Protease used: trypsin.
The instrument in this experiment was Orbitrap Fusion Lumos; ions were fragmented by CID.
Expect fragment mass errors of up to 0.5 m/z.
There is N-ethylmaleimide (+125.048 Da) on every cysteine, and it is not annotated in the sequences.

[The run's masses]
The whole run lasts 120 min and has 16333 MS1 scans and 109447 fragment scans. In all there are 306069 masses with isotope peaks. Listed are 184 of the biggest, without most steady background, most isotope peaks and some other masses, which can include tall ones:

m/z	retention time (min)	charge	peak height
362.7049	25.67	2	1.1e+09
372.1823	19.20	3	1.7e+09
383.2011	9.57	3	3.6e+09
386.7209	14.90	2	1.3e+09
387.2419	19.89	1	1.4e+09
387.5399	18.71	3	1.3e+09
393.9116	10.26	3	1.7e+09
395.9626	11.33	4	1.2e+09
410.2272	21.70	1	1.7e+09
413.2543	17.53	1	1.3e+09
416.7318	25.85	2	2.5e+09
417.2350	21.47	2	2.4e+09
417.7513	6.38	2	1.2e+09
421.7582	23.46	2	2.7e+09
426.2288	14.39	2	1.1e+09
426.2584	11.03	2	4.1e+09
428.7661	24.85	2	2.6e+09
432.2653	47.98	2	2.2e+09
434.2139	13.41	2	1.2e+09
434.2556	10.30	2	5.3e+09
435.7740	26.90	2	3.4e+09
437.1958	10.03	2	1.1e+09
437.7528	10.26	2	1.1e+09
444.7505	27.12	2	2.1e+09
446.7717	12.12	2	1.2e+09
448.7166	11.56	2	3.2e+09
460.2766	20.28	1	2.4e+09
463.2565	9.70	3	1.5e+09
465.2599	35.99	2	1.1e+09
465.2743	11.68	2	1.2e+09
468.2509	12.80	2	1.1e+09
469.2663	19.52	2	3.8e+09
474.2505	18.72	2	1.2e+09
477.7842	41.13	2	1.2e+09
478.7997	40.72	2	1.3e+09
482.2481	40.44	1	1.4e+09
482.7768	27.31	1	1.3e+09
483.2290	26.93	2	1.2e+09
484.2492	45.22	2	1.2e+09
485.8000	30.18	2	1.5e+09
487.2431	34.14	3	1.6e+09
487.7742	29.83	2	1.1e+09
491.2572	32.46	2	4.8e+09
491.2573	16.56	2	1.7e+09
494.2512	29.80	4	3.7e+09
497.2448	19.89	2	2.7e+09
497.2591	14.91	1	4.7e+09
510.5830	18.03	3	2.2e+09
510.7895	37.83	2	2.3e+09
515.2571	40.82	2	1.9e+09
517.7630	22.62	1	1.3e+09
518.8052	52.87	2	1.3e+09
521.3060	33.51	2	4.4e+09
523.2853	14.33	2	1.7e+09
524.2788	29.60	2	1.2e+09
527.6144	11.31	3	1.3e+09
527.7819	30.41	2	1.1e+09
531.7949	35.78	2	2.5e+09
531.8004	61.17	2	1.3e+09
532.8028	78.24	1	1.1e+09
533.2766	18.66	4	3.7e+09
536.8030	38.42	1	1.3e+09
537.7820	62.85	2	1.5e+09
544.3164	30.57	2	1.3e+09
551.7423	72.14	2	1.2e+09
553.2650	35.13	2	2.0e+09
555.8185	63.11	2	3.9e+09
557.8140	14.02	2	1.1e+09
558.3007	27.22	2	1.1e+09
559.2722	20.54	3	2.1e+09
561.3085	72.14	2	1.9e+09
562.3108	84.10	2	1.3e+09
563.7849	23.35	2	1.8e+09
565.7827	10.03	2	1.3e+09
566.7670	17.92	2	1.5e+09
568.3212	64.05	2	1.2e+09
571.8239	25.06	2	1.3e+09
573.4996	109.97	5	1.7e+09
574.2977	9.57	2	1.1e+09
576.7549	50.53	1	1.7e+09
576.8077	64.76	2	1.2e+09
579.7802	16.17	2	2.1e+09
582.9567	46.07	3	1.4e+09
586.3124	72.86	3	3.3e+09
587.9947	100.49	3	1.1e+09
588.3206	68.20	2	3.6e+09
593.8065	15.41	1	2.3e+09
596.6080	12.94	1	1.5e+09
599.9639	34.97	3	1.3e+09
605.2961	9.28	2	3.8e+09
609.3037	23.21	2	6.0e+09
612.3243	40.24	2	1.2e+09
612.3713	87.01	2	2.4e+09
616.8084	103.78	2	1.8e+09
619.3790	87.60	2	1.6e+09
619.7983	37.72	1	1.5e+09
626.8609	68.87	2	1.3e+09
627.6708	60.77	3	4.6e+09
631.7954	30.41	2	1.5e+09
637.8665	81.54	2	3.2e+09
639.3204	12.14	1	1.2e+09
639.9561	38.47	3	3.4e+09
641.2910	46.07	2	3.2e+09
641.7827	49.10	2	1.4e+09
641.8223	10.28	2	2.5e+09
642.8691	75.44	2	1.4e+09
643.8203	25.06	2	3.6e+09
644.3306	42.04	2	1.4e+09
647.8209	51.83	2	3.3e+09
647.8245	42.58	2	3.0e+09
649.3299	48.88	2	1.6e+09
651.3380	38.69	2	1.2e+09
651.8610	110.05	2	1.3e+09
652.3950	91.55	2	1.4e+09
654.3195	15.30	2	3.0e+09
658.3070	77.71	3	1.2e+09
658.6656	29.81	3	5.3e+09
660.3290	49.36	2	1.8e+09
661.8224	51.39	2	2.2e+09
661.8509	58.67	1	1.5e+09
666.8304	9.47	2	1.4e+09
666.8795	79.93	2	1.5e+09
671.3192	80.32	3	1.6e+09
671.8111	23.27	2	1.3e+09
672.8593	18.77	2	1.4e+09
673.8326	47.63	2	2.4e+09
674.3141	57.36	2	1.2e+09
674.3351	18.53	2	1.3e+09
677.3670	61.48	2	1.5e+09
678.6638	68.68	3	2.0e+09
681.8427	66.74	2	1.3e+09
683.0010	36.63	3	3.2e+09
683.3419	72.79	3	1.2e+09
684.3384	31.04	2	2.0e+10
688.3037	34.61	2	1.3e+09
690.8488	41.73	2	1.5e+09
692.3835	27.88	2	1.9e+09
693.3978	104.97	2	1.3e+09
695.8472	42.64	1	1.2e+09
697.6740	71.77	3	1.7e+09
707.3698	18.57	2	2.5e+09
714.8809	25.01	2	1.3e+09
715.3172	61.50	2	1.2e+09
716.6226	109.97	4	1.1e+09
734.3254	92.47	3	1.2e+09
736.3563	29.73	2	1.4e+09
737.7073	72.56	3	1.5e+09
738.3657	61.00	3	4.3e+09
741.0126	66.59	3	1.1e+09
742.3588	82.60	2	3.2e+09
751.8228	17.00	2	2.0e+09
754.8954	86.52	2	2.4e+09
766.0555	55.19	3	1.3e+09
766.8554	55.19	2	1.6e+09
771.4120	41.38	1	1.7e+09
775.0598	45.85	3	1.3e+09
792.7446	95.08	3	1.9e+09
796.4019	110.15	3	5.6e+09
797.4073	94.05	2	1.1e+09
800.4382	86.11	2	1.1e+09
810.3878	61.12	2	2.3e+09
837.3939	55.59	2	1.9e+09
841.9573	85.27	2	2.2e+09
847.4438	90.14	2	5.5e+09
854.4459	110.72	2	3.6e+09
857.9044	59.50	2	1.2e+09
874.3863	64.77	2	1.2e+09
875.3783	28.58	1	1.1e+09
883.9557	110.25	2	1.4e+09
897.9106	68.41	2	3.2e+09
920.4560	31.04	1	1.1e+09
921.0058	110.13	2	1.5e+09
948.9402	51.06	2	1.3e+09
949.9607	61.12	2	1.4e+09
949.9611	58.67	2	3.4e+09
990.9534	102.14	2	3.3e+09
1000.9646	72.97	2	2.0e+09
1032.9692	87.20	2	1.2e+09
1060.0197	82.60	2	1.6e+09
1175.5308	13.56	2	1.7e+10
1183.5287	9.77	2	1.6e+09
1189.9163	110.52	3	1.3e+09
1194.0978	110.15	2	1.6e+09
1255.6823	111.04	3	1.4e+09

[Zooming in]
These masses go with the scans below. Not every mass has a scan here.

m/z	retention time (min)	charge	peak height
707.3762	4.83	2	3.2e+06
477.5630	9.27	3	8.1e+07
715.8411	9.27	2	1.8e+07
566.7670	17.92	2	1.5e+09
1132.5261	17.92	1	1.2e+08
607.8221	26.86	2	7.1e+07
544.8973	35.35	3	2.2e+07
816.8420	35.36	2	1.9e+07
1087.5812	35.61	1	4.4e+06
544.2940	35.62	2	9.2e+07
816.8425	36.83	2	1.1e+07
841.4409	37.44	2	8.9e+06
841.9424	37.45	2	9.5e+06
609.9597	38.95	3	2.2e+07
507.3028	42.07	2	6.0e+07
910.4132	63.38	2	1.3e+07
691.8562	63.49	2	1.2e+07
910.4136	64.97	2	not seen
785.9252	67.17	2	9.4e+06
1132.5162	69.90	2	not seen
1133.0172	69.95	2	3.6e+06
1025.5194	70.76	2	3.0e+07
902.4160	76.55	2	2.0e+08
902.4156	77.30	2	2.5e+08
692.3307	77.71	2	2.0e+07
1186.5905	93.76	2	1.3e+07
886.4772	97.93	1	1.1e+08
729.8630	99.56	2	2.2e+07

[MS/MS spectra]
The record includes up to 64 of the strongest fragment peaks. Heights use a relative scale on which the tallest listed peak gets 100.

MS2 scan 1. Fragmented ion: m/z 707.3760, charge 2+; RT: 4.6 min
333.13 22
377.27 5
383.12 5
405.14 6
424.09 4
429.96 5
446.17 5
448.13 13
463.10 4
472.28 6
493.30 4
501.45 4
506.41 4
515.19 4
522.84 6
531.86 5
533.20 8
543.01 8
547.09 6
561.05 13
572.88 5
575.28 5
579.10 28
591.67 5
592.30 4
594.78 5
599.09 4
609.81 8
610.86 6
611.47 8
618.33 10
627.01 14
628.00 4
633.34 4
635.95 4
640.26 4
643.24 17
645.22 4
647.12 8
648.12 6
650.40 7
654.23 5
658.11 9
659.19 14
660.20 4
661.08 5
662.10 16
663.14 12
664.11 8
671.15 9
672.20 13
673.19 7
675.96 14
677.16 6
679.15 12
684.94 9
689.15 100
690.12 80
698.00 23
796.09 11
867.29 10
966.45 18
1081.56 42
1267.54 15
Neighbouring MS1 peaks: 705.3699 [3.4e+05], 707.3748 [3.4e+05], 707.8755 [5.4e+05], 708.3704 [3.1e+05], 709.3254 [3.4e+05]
Identified fragments: 333.13 y3, 448.13 y4, 547.09 y5, 618.33 y6, 640.26 b6, 867.29 b9, 966.45 b10, 1081.56 b11, 1267.54 b13
Peptide candidates:
1. RAVQQGGVAVDGEK - 0.80

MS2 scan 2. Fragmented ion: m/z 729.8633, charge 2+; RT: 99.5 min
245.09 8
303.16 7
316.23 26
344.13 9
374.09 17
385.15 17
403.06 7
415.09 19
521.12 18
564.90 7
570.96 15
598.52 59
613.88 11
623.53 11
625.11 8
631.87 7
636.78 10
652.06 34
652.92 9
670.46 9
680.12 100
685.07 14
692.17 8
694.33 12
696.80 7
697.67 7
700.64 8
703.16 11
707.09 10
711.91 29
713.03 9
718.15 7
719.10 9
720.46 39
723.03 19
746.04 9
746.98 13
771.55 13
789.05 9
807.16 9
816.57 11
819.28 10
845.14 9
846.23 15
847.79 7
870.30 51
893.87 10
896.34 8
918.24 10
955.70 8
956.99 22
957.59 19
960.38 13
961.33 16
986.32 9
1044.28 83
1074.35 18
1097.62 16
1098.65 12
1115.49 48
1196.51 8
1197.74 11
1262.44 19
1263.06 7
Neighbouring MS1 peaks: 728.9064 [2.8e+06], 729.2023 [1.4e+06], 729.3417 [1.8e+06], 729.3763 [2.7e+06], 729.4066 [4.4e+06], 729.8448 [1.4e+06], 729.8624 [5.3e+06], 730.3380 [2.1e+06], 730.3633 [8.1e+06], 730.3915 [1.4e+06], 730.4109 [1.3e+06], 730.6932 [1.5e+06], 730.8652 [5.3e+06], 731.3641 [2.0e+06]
Identified fragments: 303.16 y3, 374.09 y4, 521.12 y5, 652.06 y6, 723.03 y7, 870.30 y8, 1044.28 y10, 1115.49 y11, 1262.44 y12, 631.87 y12++, 680.12 y13++, 344.13 b3, 415.09 b4, 807.16 b8, 718.15 b7-H2O, 316.23 a3, 720.46 parent-H2O++, 652.92 y6 isotope
Peptide candidates:
1. VPFASSFAMFAAGR - 0.99

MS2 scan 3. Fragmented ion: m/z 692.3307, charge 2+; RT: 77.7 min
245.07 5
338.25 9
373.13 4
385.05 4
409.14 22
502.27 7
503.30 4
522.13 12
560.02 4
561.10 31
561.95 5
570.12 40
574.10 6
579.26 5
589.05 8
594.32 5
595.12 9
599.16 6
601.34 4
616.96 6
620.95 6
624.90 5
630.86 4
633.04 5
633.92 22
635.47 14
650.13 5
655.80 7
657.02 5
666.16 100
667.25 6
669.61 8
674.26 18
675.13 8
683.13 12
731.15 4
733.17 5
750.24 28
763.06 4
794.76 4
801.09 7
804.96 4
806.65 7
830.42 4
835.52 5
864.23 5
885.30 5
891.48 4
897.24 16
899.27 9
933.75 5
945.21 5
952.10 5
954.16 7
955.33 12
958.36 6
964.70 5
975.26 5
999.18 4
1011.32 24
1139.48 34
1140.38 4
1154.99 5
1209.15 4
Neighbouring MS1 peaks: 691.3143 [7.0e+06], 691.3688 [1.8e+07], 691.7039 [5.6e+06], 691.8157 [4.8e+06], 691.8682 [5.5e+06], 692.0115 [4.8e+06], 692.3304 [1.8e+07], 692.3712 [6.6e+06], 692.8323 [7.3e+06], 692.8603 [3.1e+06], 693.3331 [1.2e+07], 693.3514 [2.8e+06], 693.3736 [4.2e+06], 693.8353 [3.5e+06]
Identified fragments: 338.25 y2, 409.14 y3, 522.13 y4, 750.24 y5, 897.24 y6, 1011.32 y7, 1139.48 y8, 570.12 y8++, 245.07 b2, 373.13 b3, 975.26 b7, 733.17 y5-NH3, 958.36 b7-NH3, 683.13 parent-H2O++, 1140.38 y8 isotope
Peptide candidates:
1. LMQNFCIAYR - 0.99

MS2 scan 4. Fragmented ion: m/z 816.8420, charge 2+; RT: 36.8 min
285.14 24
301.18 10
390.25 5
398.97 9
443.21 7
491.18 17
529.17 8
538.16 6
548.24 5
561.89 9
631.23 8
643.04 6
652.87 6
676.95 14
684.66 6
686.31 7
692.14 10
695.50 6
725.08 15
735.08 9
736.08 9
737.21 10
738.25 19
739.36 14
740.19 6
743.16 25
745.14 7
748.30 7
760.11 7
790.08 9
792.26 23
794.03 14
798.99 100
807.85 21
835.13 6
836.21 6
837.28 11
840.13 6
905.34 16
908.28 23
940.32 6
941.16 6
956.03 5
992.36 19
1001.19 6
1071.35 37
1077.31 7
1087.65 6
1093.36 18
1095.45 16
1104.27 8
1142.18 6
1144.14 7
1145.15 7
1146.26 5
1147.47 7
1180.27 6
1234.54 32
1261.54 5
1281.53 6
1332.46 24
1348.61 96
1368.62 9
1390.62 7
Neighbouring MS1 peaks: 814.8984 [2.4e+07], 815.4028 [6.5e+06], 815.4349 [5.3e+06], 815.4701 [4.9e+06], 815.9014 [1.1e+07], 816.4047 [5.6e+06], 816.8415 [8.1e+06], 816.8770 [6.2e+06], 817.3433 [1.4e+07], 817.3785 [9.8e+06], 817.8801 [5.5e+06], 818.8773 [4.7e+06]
Identified fragments: 301.18 y3, 529.17 y4, 692.14 y5, 908.28 y7, 1071.35 y8, 1234.54 y9, 1348.61 y10, 743.16 y11++, 285.14 b2, 398.97 b3, 725.08 b5, 1104.27 b8, 1332.46 b9, 807.85 parent-H2O++
Peptide candidates:
1. FHNYYSEYCPGK - 0.99

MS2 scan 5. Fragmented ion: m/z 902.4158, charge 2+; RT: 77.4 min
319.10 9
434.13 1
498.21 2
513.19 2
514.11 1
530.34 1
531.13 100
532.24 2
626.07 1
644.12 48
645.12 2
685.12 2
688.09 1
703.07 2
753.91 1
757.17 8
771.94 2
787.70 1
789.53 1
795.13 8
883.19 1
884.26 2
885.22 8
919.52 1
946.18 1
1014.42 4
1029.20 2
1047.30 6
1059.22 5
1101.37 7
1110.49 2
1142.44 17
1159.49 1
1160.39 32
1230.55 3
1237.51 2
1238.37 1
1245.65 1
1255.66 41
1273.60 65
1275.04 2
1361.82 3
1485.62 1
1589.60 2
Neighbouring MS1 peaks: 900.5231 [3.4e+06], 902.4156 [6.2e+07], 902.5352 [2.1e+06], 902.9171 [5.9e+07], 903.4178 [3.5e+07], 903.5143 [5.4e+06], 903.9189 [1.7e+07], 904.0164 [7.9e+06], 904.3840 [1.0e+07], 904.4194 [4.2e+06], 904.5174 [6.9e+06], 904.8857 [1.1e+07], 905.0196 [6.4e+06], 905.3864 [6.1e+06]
Identified fragments: 319.10 y3, 434.13 y4, 531.13 y5, 644.12 y6, 757.17 y7, 885.22 y8, 1014.42 y9, 1101.37 y10, 1230.55 y11, 1589.60 y13, 795.13 y13++, 703.07 b5, 1047.30 b8, 1160.39 b9, 1273.60 b10, 685.12 b5-H2O, 1029.20 b8-H2O, 1142.44 b9-H2O, 1255.66 b10-H2O, 532.24 y5 isotope, 645.12 y6 isotope
Peptide candidates:
1. TLCMESEQILPDGSR - 0.99

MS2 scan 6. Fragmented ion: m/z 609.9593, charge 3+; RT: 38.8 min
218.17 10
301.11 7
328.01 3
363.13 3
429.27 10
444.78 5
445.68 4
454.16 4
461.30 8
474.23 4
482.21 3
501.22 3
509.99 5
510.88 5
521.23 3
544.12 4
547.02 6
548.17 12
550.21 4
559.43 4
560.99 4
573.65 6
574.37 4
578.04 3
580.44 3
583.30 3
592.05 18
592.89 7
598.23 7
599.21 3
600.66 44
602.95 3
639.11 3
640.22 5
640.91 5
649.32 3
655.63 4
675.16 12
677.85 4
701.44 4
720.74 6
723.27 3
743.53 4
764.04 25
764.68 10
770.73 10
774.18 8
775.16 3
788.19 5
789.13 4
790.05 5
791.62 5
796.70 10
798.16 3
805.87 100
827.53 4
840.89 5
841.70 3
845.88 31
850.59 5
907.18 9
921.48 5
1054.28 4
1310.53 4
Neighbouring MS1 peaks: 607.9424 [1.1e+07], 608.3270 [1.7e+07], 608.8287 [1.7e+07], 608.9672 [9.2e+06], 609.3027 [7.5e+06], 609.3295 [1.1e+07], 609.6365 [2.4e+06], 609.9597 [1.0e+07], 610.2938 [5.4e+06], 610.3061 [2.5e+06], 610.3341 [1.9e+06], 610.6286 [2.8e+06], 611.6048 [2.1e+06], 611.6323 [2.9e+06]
Identified fragments: 218.17 y2, 675.16 y6, 774.18 y7, 921.48 y8, 461.30 y8++, 639.11 y11++, 720.74 y12++, 764.04 y13++, 845.88 y14++, 301.11 b2, 907.18 b7, 454.16 b7++, 1054.28 b8, 805.87 b13++, 796.70 b13-H2O++, 775.16 y7 isotope
Peptide candidates:
1. HYSYINEFVDARDAK - 0.99

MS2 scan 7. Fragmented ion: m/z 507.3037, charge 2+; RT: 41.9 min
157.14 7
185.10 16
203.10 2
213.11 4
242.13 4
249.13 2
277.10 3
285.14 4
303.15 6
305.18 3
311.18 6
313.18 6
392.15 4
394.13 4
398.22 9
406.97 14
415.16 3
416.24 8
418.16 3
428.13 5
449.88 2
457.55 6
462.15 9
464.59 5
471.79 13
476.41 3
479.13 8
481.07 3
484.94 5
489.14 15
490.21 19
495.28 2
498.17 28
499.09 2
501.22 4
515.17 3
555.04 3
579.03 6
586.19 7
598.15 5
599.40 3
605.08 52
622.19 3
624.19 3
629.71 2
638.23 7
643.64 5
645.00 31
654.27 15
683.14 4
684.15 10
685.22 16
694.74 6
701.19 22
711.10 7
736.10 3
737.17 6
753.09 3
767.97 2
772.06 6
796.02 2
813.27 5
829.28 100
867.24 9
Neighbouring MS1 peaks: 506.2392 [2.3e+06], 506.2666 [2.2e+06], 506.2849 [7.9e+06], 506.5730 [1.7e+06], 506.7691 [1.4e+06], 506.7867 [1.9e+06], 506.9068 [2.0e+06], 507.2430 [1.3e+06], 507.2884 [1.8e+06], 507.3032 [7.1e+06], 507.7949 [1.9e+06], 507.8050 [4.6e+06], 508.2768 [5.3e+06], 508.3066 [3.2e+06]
Identified fragments: 303.15 y3, 416.24 y4, 515.17 y5, 586.19 y6, 701.19 y7, 829.28 y9, 471.79 y10++, 185.10 b2, 313.18 b4, 428.13 b5, 598.15 b7, 711.10 b8, 867.24 b10, 398.22 y4-H2O, 684.15 y7-NH3, 481.07 b6-H2O
Peptide candidates:
1. ALGADAVIGVK - 0.99

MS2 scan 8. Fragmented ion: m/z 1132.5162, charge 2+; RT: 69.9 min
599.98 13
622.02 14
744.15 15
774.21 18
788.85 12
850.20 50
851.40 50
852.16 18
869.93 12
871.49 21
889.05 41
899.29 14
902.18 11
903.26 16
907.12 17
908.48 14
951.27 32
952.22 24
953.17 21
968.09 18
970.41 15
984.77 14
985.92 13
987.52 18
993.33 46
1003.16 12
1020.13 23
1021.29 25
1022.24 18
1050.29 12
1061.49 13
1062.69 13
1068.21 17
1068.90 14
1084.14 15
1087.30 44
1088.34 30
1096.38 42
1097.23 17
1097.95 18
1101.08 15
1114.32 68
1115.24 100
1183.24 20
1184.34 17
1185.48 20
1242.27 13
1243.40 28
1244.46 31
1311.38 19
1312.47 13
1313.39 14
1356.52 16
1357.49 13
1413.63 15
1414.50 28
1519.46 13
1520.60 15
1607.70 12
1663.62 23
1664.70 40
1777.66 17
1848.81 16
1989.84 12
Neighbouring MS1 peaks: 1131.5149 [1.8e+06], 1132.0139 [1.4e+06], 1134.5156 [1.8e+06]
Identified fragments: 850.20 y7, 951.27 y8, 1243.40 y10, 1356.52 y11, 1519.46 y12, 1663.62 y14, 889.05 y15++, 993.33 y17++, 744.15 b7, 907.12 b8, 1312.47 b11, 1413.63 b12, 622.02 y5 or y10++, 952.22 y8 isotope, 1357.49 y11 isotope
Peptide candidates:
1. YDHALGSYLYQ[+0.9840]TPMSMEQK picked at isotope +1 - 0.80
2. YDHALGSYLYQTPMSMEQK picked at isotope +2 - 0.10

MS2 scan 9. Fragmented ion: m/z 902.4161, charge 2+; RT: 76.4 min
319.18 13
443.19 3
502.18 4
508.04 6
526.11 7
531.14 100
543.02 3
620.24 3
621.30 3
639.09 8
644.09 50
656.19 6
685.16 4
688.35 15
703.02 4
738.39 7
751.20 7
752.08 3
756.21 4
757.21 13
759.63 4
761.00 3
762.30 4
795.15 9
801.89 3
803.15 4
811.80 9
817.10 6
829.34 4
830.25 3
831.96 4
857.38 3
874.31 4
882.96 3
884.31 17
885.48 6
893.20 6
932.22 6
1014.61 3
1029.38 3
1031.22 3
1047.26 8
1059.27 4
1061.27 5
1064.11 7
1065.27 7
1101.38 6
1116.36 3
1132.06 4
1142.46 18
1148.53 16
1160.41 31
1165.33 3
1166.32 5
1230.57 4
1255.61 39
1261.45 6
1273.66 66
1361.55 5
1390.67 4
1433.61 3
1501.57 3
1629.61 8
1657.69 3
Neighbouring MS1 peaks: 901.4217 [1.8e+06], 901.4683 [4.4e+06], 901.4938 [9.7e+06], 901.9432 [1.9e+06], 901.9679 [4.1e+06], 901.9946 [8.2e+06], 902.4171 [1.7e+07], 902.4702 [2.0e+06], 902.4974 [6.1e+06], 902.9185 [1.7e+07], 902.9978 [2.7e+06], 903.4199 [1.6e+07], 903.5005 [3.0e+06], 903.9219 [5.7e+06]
The same precursor as scan 5. Recurring here: that scan's y3, y5, y6, y7, y9, y10, y11 and y13++.
Identified fragments: 319.18 y3, 531.14 y5, 644.09 y6, 757.21 y7, 1014.61 y9, 1101.38 y10, 1230.57 y11, 1361.55 y12, 795.15 y13++, 703.02 b5, 1047.26 b8, 1160.41 b9, 1273.66 b10, 1629.61 b14, 685.16 b5-H2O, 1029.38 b8-H2O, 1142.46 b9-H2O, 1255.61 b10-H2O, 762.30 a6
Peptide candidates:
1. TLCMESEQILPDGSR - 0.99

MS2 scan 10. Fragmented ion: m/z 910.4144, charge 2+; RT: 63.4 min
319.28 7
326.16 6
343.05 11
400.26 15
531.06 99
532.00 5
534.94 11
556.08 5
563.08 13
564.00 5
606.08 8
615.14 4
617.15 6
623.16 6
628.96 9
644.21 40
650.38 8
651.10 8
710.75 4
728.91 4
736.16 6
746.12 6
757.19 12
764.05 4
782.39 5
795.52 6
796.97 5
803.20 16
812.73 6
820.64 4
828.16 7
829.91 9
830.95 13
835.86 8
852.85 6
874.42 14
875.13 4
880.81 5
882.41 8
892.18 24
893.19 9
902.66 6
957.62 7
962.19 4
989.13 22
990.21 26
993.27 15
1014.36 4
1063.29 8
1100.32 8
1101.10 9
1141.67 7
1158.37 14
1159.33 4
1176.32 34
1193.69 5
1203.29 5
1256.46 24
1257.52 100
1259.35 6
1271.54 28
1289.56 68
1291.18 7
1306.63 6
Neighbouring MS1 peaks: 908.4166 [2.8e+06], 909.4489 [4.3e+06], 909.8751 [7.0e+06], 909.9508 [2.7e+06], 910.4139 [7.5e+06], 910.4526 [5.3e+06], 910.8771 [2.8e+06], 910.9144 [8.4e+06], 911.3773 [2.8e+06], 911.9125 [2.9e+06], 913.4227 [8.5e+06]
Relative to scan 9, the neutral mass is about 16.00 Da heavier. The peaks in common include that scan's y5, y6, y7 and y9. Moved by the same mass, divided by the ion's charge: that scan's b8 to 1063.29, b9 to 1176.32, b10 to 1289.56, y13++ to 803.20.
Identified fragments: 531.06 y5, 644.21 y6, 757.19 y7, 1014.36 y9, 803.20 y13++, 1063.29 b8, 1176.32 b9, 1289.56 b10, 1158.37 b9-H2O, 1271.54 b10-H2O, 532.00 y5 isotope
Peptide candidates:
1. TLCM[+15.9949]ESEQILPDGSR - 0.99

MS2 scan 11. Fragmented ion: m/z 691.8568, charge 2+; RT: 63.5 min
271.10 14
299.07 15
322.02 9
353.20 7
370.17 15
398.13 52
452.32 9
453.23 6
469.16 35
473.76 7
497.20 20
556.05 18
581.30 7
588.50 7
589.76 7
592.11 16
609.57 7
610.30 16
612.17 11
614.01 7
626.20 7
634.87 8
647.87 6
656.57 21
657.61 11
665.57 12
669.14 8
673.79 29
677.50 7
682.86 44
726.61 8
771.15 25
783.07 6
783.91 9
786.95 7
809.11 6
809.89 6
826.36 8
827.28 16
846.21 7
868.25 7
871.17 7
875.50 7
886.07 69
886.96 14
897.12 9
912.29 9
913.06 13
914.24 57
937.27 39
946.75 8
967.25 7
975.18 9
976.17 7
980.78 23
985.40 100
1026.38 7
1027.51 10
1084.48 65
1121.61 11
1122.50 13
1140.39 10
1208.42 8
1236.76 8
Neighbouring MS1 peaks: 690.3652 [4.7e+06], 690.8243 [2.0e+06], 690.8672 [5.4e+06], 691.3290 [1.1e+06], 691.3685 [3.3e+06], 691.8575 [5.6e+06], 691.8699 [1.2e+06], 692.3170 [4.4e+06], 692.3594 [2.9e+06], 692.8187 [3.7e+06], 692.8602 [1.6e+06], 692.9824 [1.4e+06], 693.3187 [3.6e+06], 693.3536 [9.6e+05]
Identified fragments: 322.02 y2, 469.16 y3, 556.05 y4, 771.15 y6, 985.40 y8, 1084.48 y9, 592.11 y10++, 299.07 b4, 398.13 b5, 497.20 b6, 612.17 b7, 827.28 b9, 914.24 b10, 1208.42 b12, 868.25 y7-H2O, 271.10 a4, 370.17 a5, 682.86 parent-H2O++
Peptide candidates:
1. AGAVVVDNTSFFR - 0.99

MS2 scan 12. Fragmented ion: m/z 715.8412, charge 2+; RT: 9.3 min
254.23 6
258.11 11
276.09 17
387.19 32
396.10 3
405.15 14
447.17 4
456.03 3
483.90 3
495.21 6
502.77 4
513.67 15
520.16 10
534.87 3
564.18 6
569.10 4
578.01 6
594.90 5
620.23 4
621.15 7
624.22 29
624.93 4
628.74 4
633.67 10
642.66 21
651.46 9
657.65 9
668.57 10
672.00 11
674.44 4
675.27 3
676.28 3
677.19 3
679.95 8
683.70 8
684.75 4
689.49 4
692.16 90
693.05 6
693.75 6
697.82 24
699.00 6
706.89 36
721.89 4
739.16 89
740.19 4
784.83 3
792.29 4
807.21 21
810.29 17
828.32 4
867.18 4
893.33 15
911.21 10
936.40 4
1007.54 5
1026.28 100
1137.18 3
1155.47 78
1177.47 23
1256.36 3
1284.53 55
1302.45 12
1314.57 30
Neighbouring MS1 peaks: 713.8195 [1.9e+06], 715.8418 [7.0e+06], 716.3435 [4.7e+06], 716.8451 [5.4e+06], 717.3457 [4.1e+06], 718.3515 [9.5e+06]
Identified fragments: 276.09 y2, 405.15 y3, 520.16 y4, 621.15 y5, 692.16 y6, 807.21 y7, 936.40 y8, 1177.47 y11, 254.23 b2, 495.21 b5, 624.22 b6, 739.16 b7, 810.29 b8, 911.21 b9, 1026.28 b10, 513.67 b10++, 1155.47 b11, 1284.53 b12, 642.66 b12++, 258.11 y2-H2O, 792.29 b8-H2O, 893.33 b9-H2O, 396.10 a4, 1256.36 a12, 706.89 parent-H2O++, 693.05 y6 isotope, 740.19 b7 isotope
Peptide candidates:
1. PRGLAEDATDEEK - 0.99

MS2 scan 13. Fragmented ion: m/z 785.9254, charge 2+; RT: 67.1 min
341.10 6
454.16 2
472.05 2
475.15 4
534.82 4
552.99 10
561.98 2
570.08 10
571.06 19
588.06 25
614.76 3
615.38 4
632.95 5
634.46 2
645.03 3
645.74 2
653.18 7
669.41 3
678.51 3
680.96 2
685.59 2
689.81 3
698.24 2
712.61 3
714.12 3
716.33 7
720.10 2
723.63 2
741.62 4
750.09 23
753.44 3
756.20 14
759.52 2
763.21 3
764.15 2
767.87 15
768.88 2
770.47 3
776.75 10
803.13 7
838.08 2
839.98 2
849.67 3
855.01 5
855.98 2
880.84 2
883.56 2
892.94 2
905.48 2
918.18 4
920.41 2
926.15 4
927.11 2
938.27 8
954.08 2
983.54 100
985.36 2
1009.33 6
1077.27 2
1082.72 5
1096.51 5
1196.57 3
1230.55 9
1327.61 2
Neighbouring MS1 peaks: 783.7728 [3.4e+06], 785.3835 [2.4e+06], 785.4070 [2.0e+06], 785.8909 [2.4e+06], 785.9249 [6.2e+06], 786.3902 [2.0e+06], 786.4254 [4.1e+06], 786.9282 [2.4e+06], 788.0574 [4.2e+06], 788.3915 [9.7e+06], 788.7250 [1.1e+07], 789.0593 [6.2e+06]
Identified fragments: 475.15 y5, 716.33 y8, 983.54 y11, 1082.72 y12, 1196.57 y13, 588.06 b6, 1096.51 b12, 698.24 y8-H2O, 472.05 b5-NH3, 570.08 b6-H2O, 571.06 b6-NH3, 776.75 parent-H2O++
Peptide candidates:
1. SGTENVPGIAGIGLASK - 0.99

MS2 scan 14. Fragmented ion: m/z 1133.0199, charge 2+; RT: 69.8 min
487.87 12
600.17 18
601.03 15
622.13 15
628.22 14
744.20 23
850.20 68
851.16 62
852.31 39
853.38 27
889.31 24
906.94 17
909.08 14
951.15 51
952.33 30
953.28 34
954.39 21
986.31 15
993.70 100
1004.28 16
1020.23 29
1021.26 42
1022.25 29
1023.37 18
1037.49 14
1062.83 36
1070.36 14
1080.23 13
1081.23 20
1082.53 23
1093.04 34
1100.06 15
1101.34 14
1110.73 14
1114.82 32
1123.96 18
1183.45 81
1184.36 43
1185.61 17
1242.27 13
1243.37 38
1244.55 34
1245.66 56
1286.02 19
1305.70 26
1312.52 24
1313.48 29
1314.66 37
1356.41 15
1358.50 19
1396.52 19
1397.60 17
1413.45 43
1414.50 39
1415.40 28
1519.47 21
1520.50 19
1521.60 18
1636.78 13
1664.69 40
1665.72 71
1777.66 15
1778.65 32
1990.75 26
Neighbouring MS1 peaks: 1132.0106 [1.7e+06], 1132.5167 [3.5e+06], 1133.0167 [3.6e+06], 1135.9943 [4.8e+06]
Identified fragments: 622.13 y5, 850.20 y7, 951.15 y8, 1080.23 y9, 1243.37 y10, 1356.41 y11, 1519.47 y12, 600.17 b5, 744.20 b7, 1020.23 b9, 1183.45 b10, 1312.52 b11, 1413.45 b12, 889.31 b8-H2O, 1396.52 b12-NH3, 952.33 y8 isotope, 1184.36 b10 isotope, 1244.55 y10 isotope, 1397.60 b12-NH3 isotope, 1414.50 b12 isotope, 1520.50 y12 isotope
Peptide candidates:
1. YDHALGSYLYQ[+0.9840]TPMSMEQK picked at isotope +2 - 0.65

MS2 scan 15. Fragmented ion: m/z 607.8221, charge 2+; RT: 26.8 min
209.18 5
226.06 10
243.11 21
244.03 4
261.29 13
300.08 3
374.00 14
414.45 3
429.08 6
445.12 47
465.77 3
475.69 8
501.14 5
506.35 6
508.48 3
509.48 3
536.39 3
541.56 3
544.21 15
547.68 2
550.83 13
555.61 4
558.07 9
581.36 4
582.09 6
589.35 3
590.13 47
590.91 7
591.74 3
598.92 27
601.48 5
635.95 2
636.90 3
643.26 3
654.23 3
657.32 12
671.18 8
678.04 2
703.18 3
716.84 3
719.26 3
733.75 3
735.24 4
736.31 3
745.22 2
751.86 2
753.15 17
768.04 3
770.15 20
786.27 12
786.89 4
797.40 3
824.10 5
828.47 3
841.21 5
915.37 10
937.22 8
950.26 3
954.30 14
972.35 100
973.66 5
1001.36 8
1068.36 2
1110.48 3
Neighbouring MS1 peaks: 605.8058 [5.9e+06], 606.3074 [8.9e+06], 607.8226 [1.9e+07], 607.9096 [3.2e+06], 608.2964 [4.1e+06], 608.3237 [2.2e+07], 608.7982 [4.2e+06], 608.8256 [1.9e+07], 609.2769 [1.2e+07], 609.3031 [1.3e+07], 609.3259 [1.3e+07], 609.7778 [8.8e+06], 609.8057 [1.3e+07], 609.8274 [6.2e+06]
Identified fragments: 374.00 y3, 445.12 y4, 544.21 y5, 657.32 y6, 786.27 y7, 915.37 y8, 972.35 y9, 550.83 y10++, 300.08 b3, 429.08 b4, 558.07 b5, 671.18 b6, 770.15 b7, 841.21 b8, 954.30 b9, 1068.36 b10, 226.06 b2-NH3, 654.23 b6-NH3, 753.15 b7-NH3, 243.11 b2 or y2-H2O, 598.92 parent-H2O++
Peptide candidates:
1. NQGEELVALNK - 0.99

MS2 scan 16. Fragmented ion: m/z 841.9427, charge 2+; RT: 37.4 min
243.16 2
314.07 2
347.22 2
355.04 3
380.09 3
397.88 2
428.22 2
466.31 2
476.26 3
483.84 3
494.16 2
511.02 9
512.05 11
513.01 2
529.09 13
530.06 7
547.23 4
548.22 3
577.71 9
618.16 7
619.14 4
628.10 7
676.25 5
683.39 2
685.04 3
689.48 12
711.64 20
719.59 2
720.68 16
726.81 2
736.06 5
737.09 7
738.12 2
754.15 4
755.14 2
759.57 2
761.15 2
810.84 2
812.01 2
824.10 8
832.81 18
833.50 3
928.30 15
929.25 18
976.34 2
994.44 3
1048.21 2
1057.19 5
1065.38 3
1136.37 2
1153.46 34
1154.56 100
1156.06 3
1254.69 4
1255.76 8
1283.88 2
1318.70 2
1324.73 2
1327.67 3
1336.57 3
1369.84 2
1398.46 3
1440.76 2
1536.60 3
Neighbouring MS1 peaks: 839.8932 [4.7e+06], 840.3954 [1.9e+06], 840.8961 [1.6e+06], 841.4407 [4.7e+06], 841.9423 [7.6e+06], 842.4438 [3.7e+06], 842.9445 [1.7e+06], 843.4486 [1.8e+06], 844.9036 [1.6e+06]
Identified fragments: 347.22 y3, 476.26 y4, 547.23 y5, 618.16 y6, 689.48 y7, 928.30 y10, 1154.56 y12, 577.71 y12++, 1255.76 y13, 1440.76 y15, 720.68 y15++, 314.07 b3, 428.22 b4, 529.09 b5, 994.44 b10, 1065.38 b11, 1336.57 b14, 1536.60 b16, 711.64 y15-H2O++, 511.02 b5-H2O, 512.05 b5-NH3, 737.09 b7-H2O, 976.34 b10-H2O, 832.81 parent-H2O++, 513.01 b5-NH3 isotope, 619.14 y6 isotope
Peptide candidates:
1. LEANTPQ[+0.9840]PAAAAAETVK - 0.90

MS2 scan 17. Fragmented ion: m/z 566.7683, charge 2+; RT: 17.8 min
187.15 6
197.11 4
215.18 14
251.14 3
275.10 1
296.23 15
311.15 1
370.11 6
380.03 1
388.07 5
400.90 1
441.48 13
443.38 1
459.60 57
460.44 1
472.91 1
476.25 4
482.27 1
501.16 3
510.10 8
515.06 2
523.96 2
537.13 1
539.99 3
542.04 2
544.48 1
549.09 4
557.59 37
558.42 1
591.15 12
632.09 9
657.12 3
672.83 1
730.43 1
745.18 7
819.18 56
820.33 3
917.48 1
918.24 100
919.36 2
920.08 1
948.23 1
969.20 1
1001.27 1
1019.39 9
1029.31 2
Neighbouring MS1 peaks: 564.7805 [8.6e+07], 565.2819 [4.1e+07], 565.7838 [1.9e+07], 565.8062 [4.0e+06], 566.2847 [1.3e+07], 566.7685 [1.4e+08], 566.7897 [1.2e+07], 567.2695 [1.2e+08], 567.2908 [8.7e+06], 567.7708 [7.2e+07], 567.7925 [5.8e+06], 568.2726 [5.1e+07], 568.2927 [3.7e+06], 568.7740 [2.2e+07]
Identified fragments: 476.25 y5, 591.15 y6, 819.18 y7, 918.24 y8, 459.60 y8++, 1019.39 y9, 510.10 y9++, 215.18 b2, 542.04 b4, 657.12 b5, 501.16 y9-H2O++, 197.11 b2-H2O, 187.15 a2, 296.23 y6++ or b3-H2O, 557.59 parent-H2O++, 820.33 y7 isotope, 919.36 y8 isotope
Peptide candidates:
1. LTVCDNSGAK - 0.99

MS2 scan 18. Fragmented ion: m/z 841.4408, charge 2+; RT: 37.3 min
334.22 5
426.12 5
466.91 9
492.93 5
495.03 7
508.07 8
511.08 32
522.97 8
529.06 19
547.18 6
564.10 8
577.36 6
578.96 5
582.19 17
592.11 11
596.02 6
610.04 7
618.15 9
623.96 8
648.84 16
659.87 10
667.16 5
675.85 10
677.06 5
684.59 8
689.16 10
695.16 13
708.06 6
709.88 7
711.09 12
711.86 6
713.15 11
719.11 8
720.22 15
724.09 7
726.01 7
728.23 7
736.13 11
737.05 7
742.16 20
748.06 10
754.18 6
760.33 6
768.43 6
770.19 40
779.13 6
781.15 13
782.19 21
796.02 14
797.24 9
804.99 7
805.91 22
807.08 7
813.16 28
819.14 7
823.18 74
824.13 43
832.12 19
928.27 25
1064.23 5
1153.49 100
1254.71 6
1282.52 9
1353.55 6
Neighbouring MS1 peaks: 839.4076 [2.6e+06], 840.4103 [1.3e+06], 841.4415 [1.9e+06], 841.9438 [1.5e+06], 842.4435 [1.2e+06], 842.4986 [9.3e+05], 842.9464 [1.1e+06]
Against scan 16, this peptide measures about 1.00 Da lighter. Recurring here: scan 16's b5, y5, y6, y7, y10, y12++ and y15++.
Identified fragments: 547.18 y5, 618.15 y6, 689.16 y7, 760.33 y8, 928.27 y10, 1153.49 y12, 577.36 y12++, 684.59 y14++, 720.22 y15++, 529.06 b5, 754.18 b7, 1064.23 b11, 742.16 y8-H2O, 675.85 y14-H2O++, 511.08 b5-H2O, 736.13 b7-H2O, 832.12 parent-H2O++
Peptide candidates:
1. LEANTPQPAAAAAETVK - 0.99

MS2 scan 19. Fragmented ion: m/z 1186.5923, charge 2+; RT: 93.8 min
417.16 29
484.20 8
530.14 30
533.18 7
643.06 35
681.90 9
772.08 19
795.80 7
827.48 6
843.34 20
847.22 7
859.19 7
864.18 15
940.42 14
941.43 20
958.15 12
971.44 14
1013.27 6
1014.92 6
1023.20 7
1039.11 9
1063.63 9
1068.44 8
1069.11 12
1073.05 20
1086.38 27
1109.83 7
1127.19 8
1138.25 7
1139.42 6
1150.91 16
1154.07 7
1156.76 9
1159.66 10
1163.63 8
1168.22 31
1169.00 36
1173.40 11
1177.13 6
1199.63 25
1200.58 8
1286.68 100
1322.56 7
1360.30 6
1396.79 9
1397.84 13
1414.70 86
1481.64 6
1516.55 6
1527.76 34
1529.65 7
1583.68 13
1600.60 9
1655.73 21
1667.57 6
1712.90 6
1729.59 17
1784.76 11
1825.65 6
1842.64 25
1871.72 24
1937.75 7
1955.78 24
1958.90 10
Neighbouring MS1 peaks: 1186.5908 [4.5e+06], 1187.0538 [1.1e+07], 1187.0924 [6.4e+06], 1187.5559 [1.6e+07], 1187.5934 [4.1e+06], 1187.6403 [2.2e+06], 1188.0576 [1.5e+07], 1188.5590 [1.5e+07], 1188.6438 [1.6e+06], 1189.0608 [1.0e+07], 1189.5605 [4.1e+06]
Identified fragments: 417.16 y3, 530.14 y4, 643.06 y5, 772.08 y6, 843.34 y7, 971.44 y8, 1199.63 y9, 1286.68 y10, 1414.70 y11, 1527.76 y12, 1655.73 y13, 1784.76 y14, 1871.72 y15, 1958.90 y16, 1023.20 y17++, 1073.05 y18++, 958.15 b9, 1086.38 b10, 1173.40 b11, 1529.65 b13, 1600.60 b14, 1729.59 b15, 1842.64 b16, 1955.78 b17, 484.20 b5-NH3, 827.48 b8-H2O, 940.42 b9-H2O, 941.43 b9-NH3, 1068.44 b10-H2O, 1583.68 b14-NH3, 1825.65 b16-NH3, 1937.75 b17-H2O, 1200.58 y9 isotope
Peptide candidates:
1. QVVSSSEQLQSCQAEIIELR - 0.99

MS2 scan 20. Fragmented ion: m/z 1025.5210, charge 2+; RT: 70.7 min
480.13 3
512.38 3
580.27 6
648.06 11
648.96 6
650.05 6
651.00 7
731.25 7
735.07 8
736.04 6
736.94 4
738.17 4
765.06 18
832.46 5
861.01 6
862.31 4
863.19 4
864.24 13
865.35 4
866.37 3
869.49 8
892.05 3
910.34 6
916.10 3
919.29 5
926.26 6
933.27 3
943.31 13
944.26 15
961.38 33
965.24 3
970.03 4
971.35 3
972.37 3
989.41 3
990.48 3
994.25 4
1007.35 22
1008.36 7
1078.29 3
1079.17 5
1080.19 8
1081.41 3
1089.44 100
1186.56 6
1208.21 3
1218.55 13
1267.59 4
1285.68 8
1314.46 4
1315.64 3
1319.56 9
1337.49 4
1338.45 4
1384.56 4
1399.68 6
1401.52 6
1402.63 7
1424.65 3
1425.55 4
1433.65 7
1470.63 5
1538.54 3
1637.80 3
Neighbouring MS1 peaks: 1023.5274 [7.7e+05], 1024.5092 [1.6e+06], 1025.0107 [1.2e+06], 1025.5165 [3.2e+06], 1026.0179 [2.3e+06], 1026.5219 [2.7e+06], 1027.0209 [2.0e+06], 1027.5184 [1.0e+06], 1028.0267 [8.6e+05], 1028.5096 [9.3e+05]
Identified fragments: 580.27 y5, 765.06 y7, 864.24 y8, 1089.44 y11, 1218.55 y12, 1319.56 y13, 1433.65 y14, 1637.80 y16, 731.25 b7, 832.46 b8, 961.38 b9, 1186.56 b12, 1285.68 b13, 1399.68 b14, 1470.63 b15, 943.31 b9-H2O, 944.26 b9-NH3, 1267.59 b13-H2O, 865.35 y8 isotope
Peptide candidates:
1. VIVTGFNTEPGAVNAGSNFR - 0.99

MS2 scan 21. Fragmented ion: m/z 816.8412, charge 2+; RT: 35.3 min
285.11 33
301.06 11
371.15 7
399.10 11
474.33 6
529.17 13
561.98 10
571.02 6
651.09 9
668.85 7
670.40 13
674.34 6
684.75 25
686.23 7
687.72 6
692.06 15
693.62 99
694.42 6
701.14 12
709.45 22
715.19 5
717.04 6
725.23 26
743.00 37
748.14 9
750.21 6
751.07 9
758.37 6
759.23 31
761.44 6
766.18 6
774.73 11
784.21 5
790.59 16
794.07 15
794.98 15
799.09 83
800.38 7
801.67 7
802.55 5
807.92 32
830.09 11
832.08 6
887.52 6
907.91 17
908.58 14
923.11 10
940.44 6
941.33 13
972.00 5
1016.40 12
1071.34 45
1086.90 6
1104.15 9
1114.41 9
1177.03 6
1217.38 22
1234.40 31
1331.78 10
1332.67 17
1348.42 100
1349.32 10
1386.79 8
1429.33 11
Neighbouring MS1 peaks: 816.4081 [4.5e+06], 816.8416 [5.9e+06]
Same precursor as scan 4, but 2 min earlier. Shared peaks include that scan's b2, b3, b5, y3, y4, y8, y9 and y10.
Identified fragments: 301.06 y3, 529.17 y4, 1071.34 y8, 1234.40 y9, 1348.42 y10, 285.11 b2, 399.10 b3, 725.23 b5, 941.33 b7, 715.19 b10++, 674.34 y5-H2O, 1217.38 y9-NH3, 371.15 a3, 784.21 a6, 807.92 parent-H2O++, 1349.32 y10 isotope
Peptide candidates:
1. FHNYYSEYCPGK - 0.99

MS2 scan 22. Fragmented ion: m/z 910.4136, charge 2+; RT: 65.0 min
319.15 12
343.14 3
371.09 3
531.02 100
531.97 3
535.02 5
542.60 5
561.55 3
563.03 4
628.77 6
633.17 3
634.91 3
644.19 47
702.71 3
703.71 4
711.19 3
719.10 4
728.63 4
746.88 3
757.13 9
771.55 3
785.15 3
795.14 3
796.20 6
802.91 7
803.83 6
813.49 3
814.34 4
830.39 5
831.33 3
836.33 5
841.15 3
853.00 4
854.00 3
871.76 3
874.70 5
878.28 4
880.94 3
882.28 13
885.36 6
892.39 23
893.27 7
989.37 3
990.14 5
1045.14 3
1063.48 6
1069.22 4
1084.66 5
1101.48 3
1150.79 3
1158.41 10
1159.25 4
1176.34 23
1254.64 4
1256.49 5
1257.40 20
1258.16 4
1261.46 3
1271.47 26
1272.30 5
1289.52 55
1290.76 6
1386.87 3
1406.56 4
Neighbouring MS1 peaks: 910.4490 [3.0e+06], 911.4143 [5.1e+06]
The same precursor as scan 10, but 2 min later. Shared peaks include scan 10's b8, b9, b10, y5, y6 and y7.
Identified fragments: 319.15 y3, 531.02 y5, 644.19 y6, 757.13 y7, 885.36 y8, 1101.48 y10, 719.10 b5, 1063.48 b8, 1176.34 b9, 1289.52 b10, 1045.14 b8-H2O, 1158.41 b9-H2O, 1271.47 b10-H2O, 1261.46 a10, 531.97 y5 isotope
Peptide candidates:
1. TLCM[+15.9949]ESEQILPDGSR - 0.99

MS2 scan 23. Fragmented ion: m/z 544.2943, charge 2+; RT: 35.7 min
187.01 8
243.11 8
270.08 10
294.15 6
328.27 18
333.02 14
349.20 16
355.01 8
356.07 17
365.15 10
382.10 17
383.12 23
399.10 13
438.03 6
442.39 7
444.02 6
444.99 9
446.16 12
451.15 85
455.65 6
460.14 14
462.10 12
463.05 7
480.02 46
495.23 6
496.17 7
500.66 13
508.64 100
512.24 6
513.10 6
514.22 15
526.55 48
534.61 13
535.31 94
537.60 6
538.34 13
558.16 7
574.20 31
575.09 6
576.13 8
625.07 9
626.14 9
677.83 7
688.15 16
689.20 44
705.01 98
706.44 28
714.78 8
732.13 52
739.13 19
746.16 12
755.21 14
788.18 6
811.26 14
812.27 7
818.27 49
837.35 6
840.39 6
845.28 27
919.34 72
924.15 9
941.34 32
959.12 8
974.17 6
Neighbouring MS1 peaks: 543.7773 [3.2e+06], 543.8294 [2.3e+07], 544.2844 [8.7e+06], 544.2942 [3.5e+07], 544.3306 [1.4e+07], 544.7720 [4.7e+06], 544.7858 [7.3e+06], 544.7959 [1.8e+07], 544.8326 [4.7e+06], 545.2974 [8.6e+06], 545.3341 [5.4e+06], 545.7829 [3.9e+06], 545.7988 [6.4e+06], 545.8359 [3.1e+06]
Identified fragments: 333.02 y3, 446.16 y4, 574.20 y5, 818.27 y7, 919.34 y8, 460.14 y8++, 508.64 y9++, 270.08 b3, 383.12 b4, 514.22 b5, 755.21 b7, 812.27 b8, 941.34 b9, 688.15 y6-NH3, 365.15 b4-H2O, 496.17 b5-H2O, 625.07 b6-NH3, 355.01 a4, 535.31 parent-H2O++, 575.09 y5 isotope
Peptide candidates:
1. APTLMQIGEK - 0.99

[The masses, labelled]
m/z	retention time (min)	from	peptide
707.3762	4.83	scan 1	RAVQQGGVAVDGEK (uncertain)
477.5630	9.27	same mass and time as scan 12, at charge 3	PRGLAEDATDEEK
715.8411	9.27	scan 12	PRGLAEDATDEEK
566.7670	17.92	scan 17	LTVCDNSGAK
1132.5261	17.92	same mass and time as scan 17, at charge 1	LTVCDNSGAK
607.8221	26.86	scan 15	NQGEELVALNK
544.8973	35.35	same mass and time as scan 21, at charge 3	FHNYYSEYCPGK
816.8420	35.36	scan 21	FHNYYSEYCPGK
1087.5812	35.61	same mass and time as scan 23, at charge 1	APTLMQIGEK
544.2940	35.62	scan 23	APTLMQIGEK
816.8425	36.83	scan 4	FHNYYSEYCPGK
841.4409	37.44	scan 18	LEANTPQPAAAAAETVK
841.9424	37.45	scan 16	LEANTPQ[+0.9840]PAAAAAETVK
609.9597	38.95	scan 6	HYSYINEFVDARDAK
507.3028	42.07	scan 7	ALGADAVIGVK
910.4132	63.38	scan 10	TLCM[+15.9949]ESEQILPDGSR
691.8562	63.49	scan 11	AGAVVVDNTSFFR
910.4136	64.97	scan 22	TLCM[+15.9949]ESEQILPDGSR
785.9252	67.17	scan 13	SGTENVPGIAGIGLASK
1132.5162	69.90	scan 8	YDHALGSYLYQ[+0.9840]TPMSMEQK picked at isotope +1 (uncertain)
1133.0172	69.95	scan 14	YDHALGSYLYQ[+0.9840]TPMSMEQK picked at isotope +2 (uncertain)
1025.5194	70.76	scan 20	VIVTGFNTEPGAVNAGSNFR
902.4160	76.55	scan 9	TLCMESEQILPDGSR
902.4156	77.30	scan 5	TLCMESEQILPDGSR
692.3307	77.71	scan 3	LMQNFCIAYR
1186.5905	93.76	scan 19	QVVSSSEQLQSCQAEIIELR
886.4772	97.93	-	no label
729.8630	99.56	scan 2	VPFASSFAMFAAGR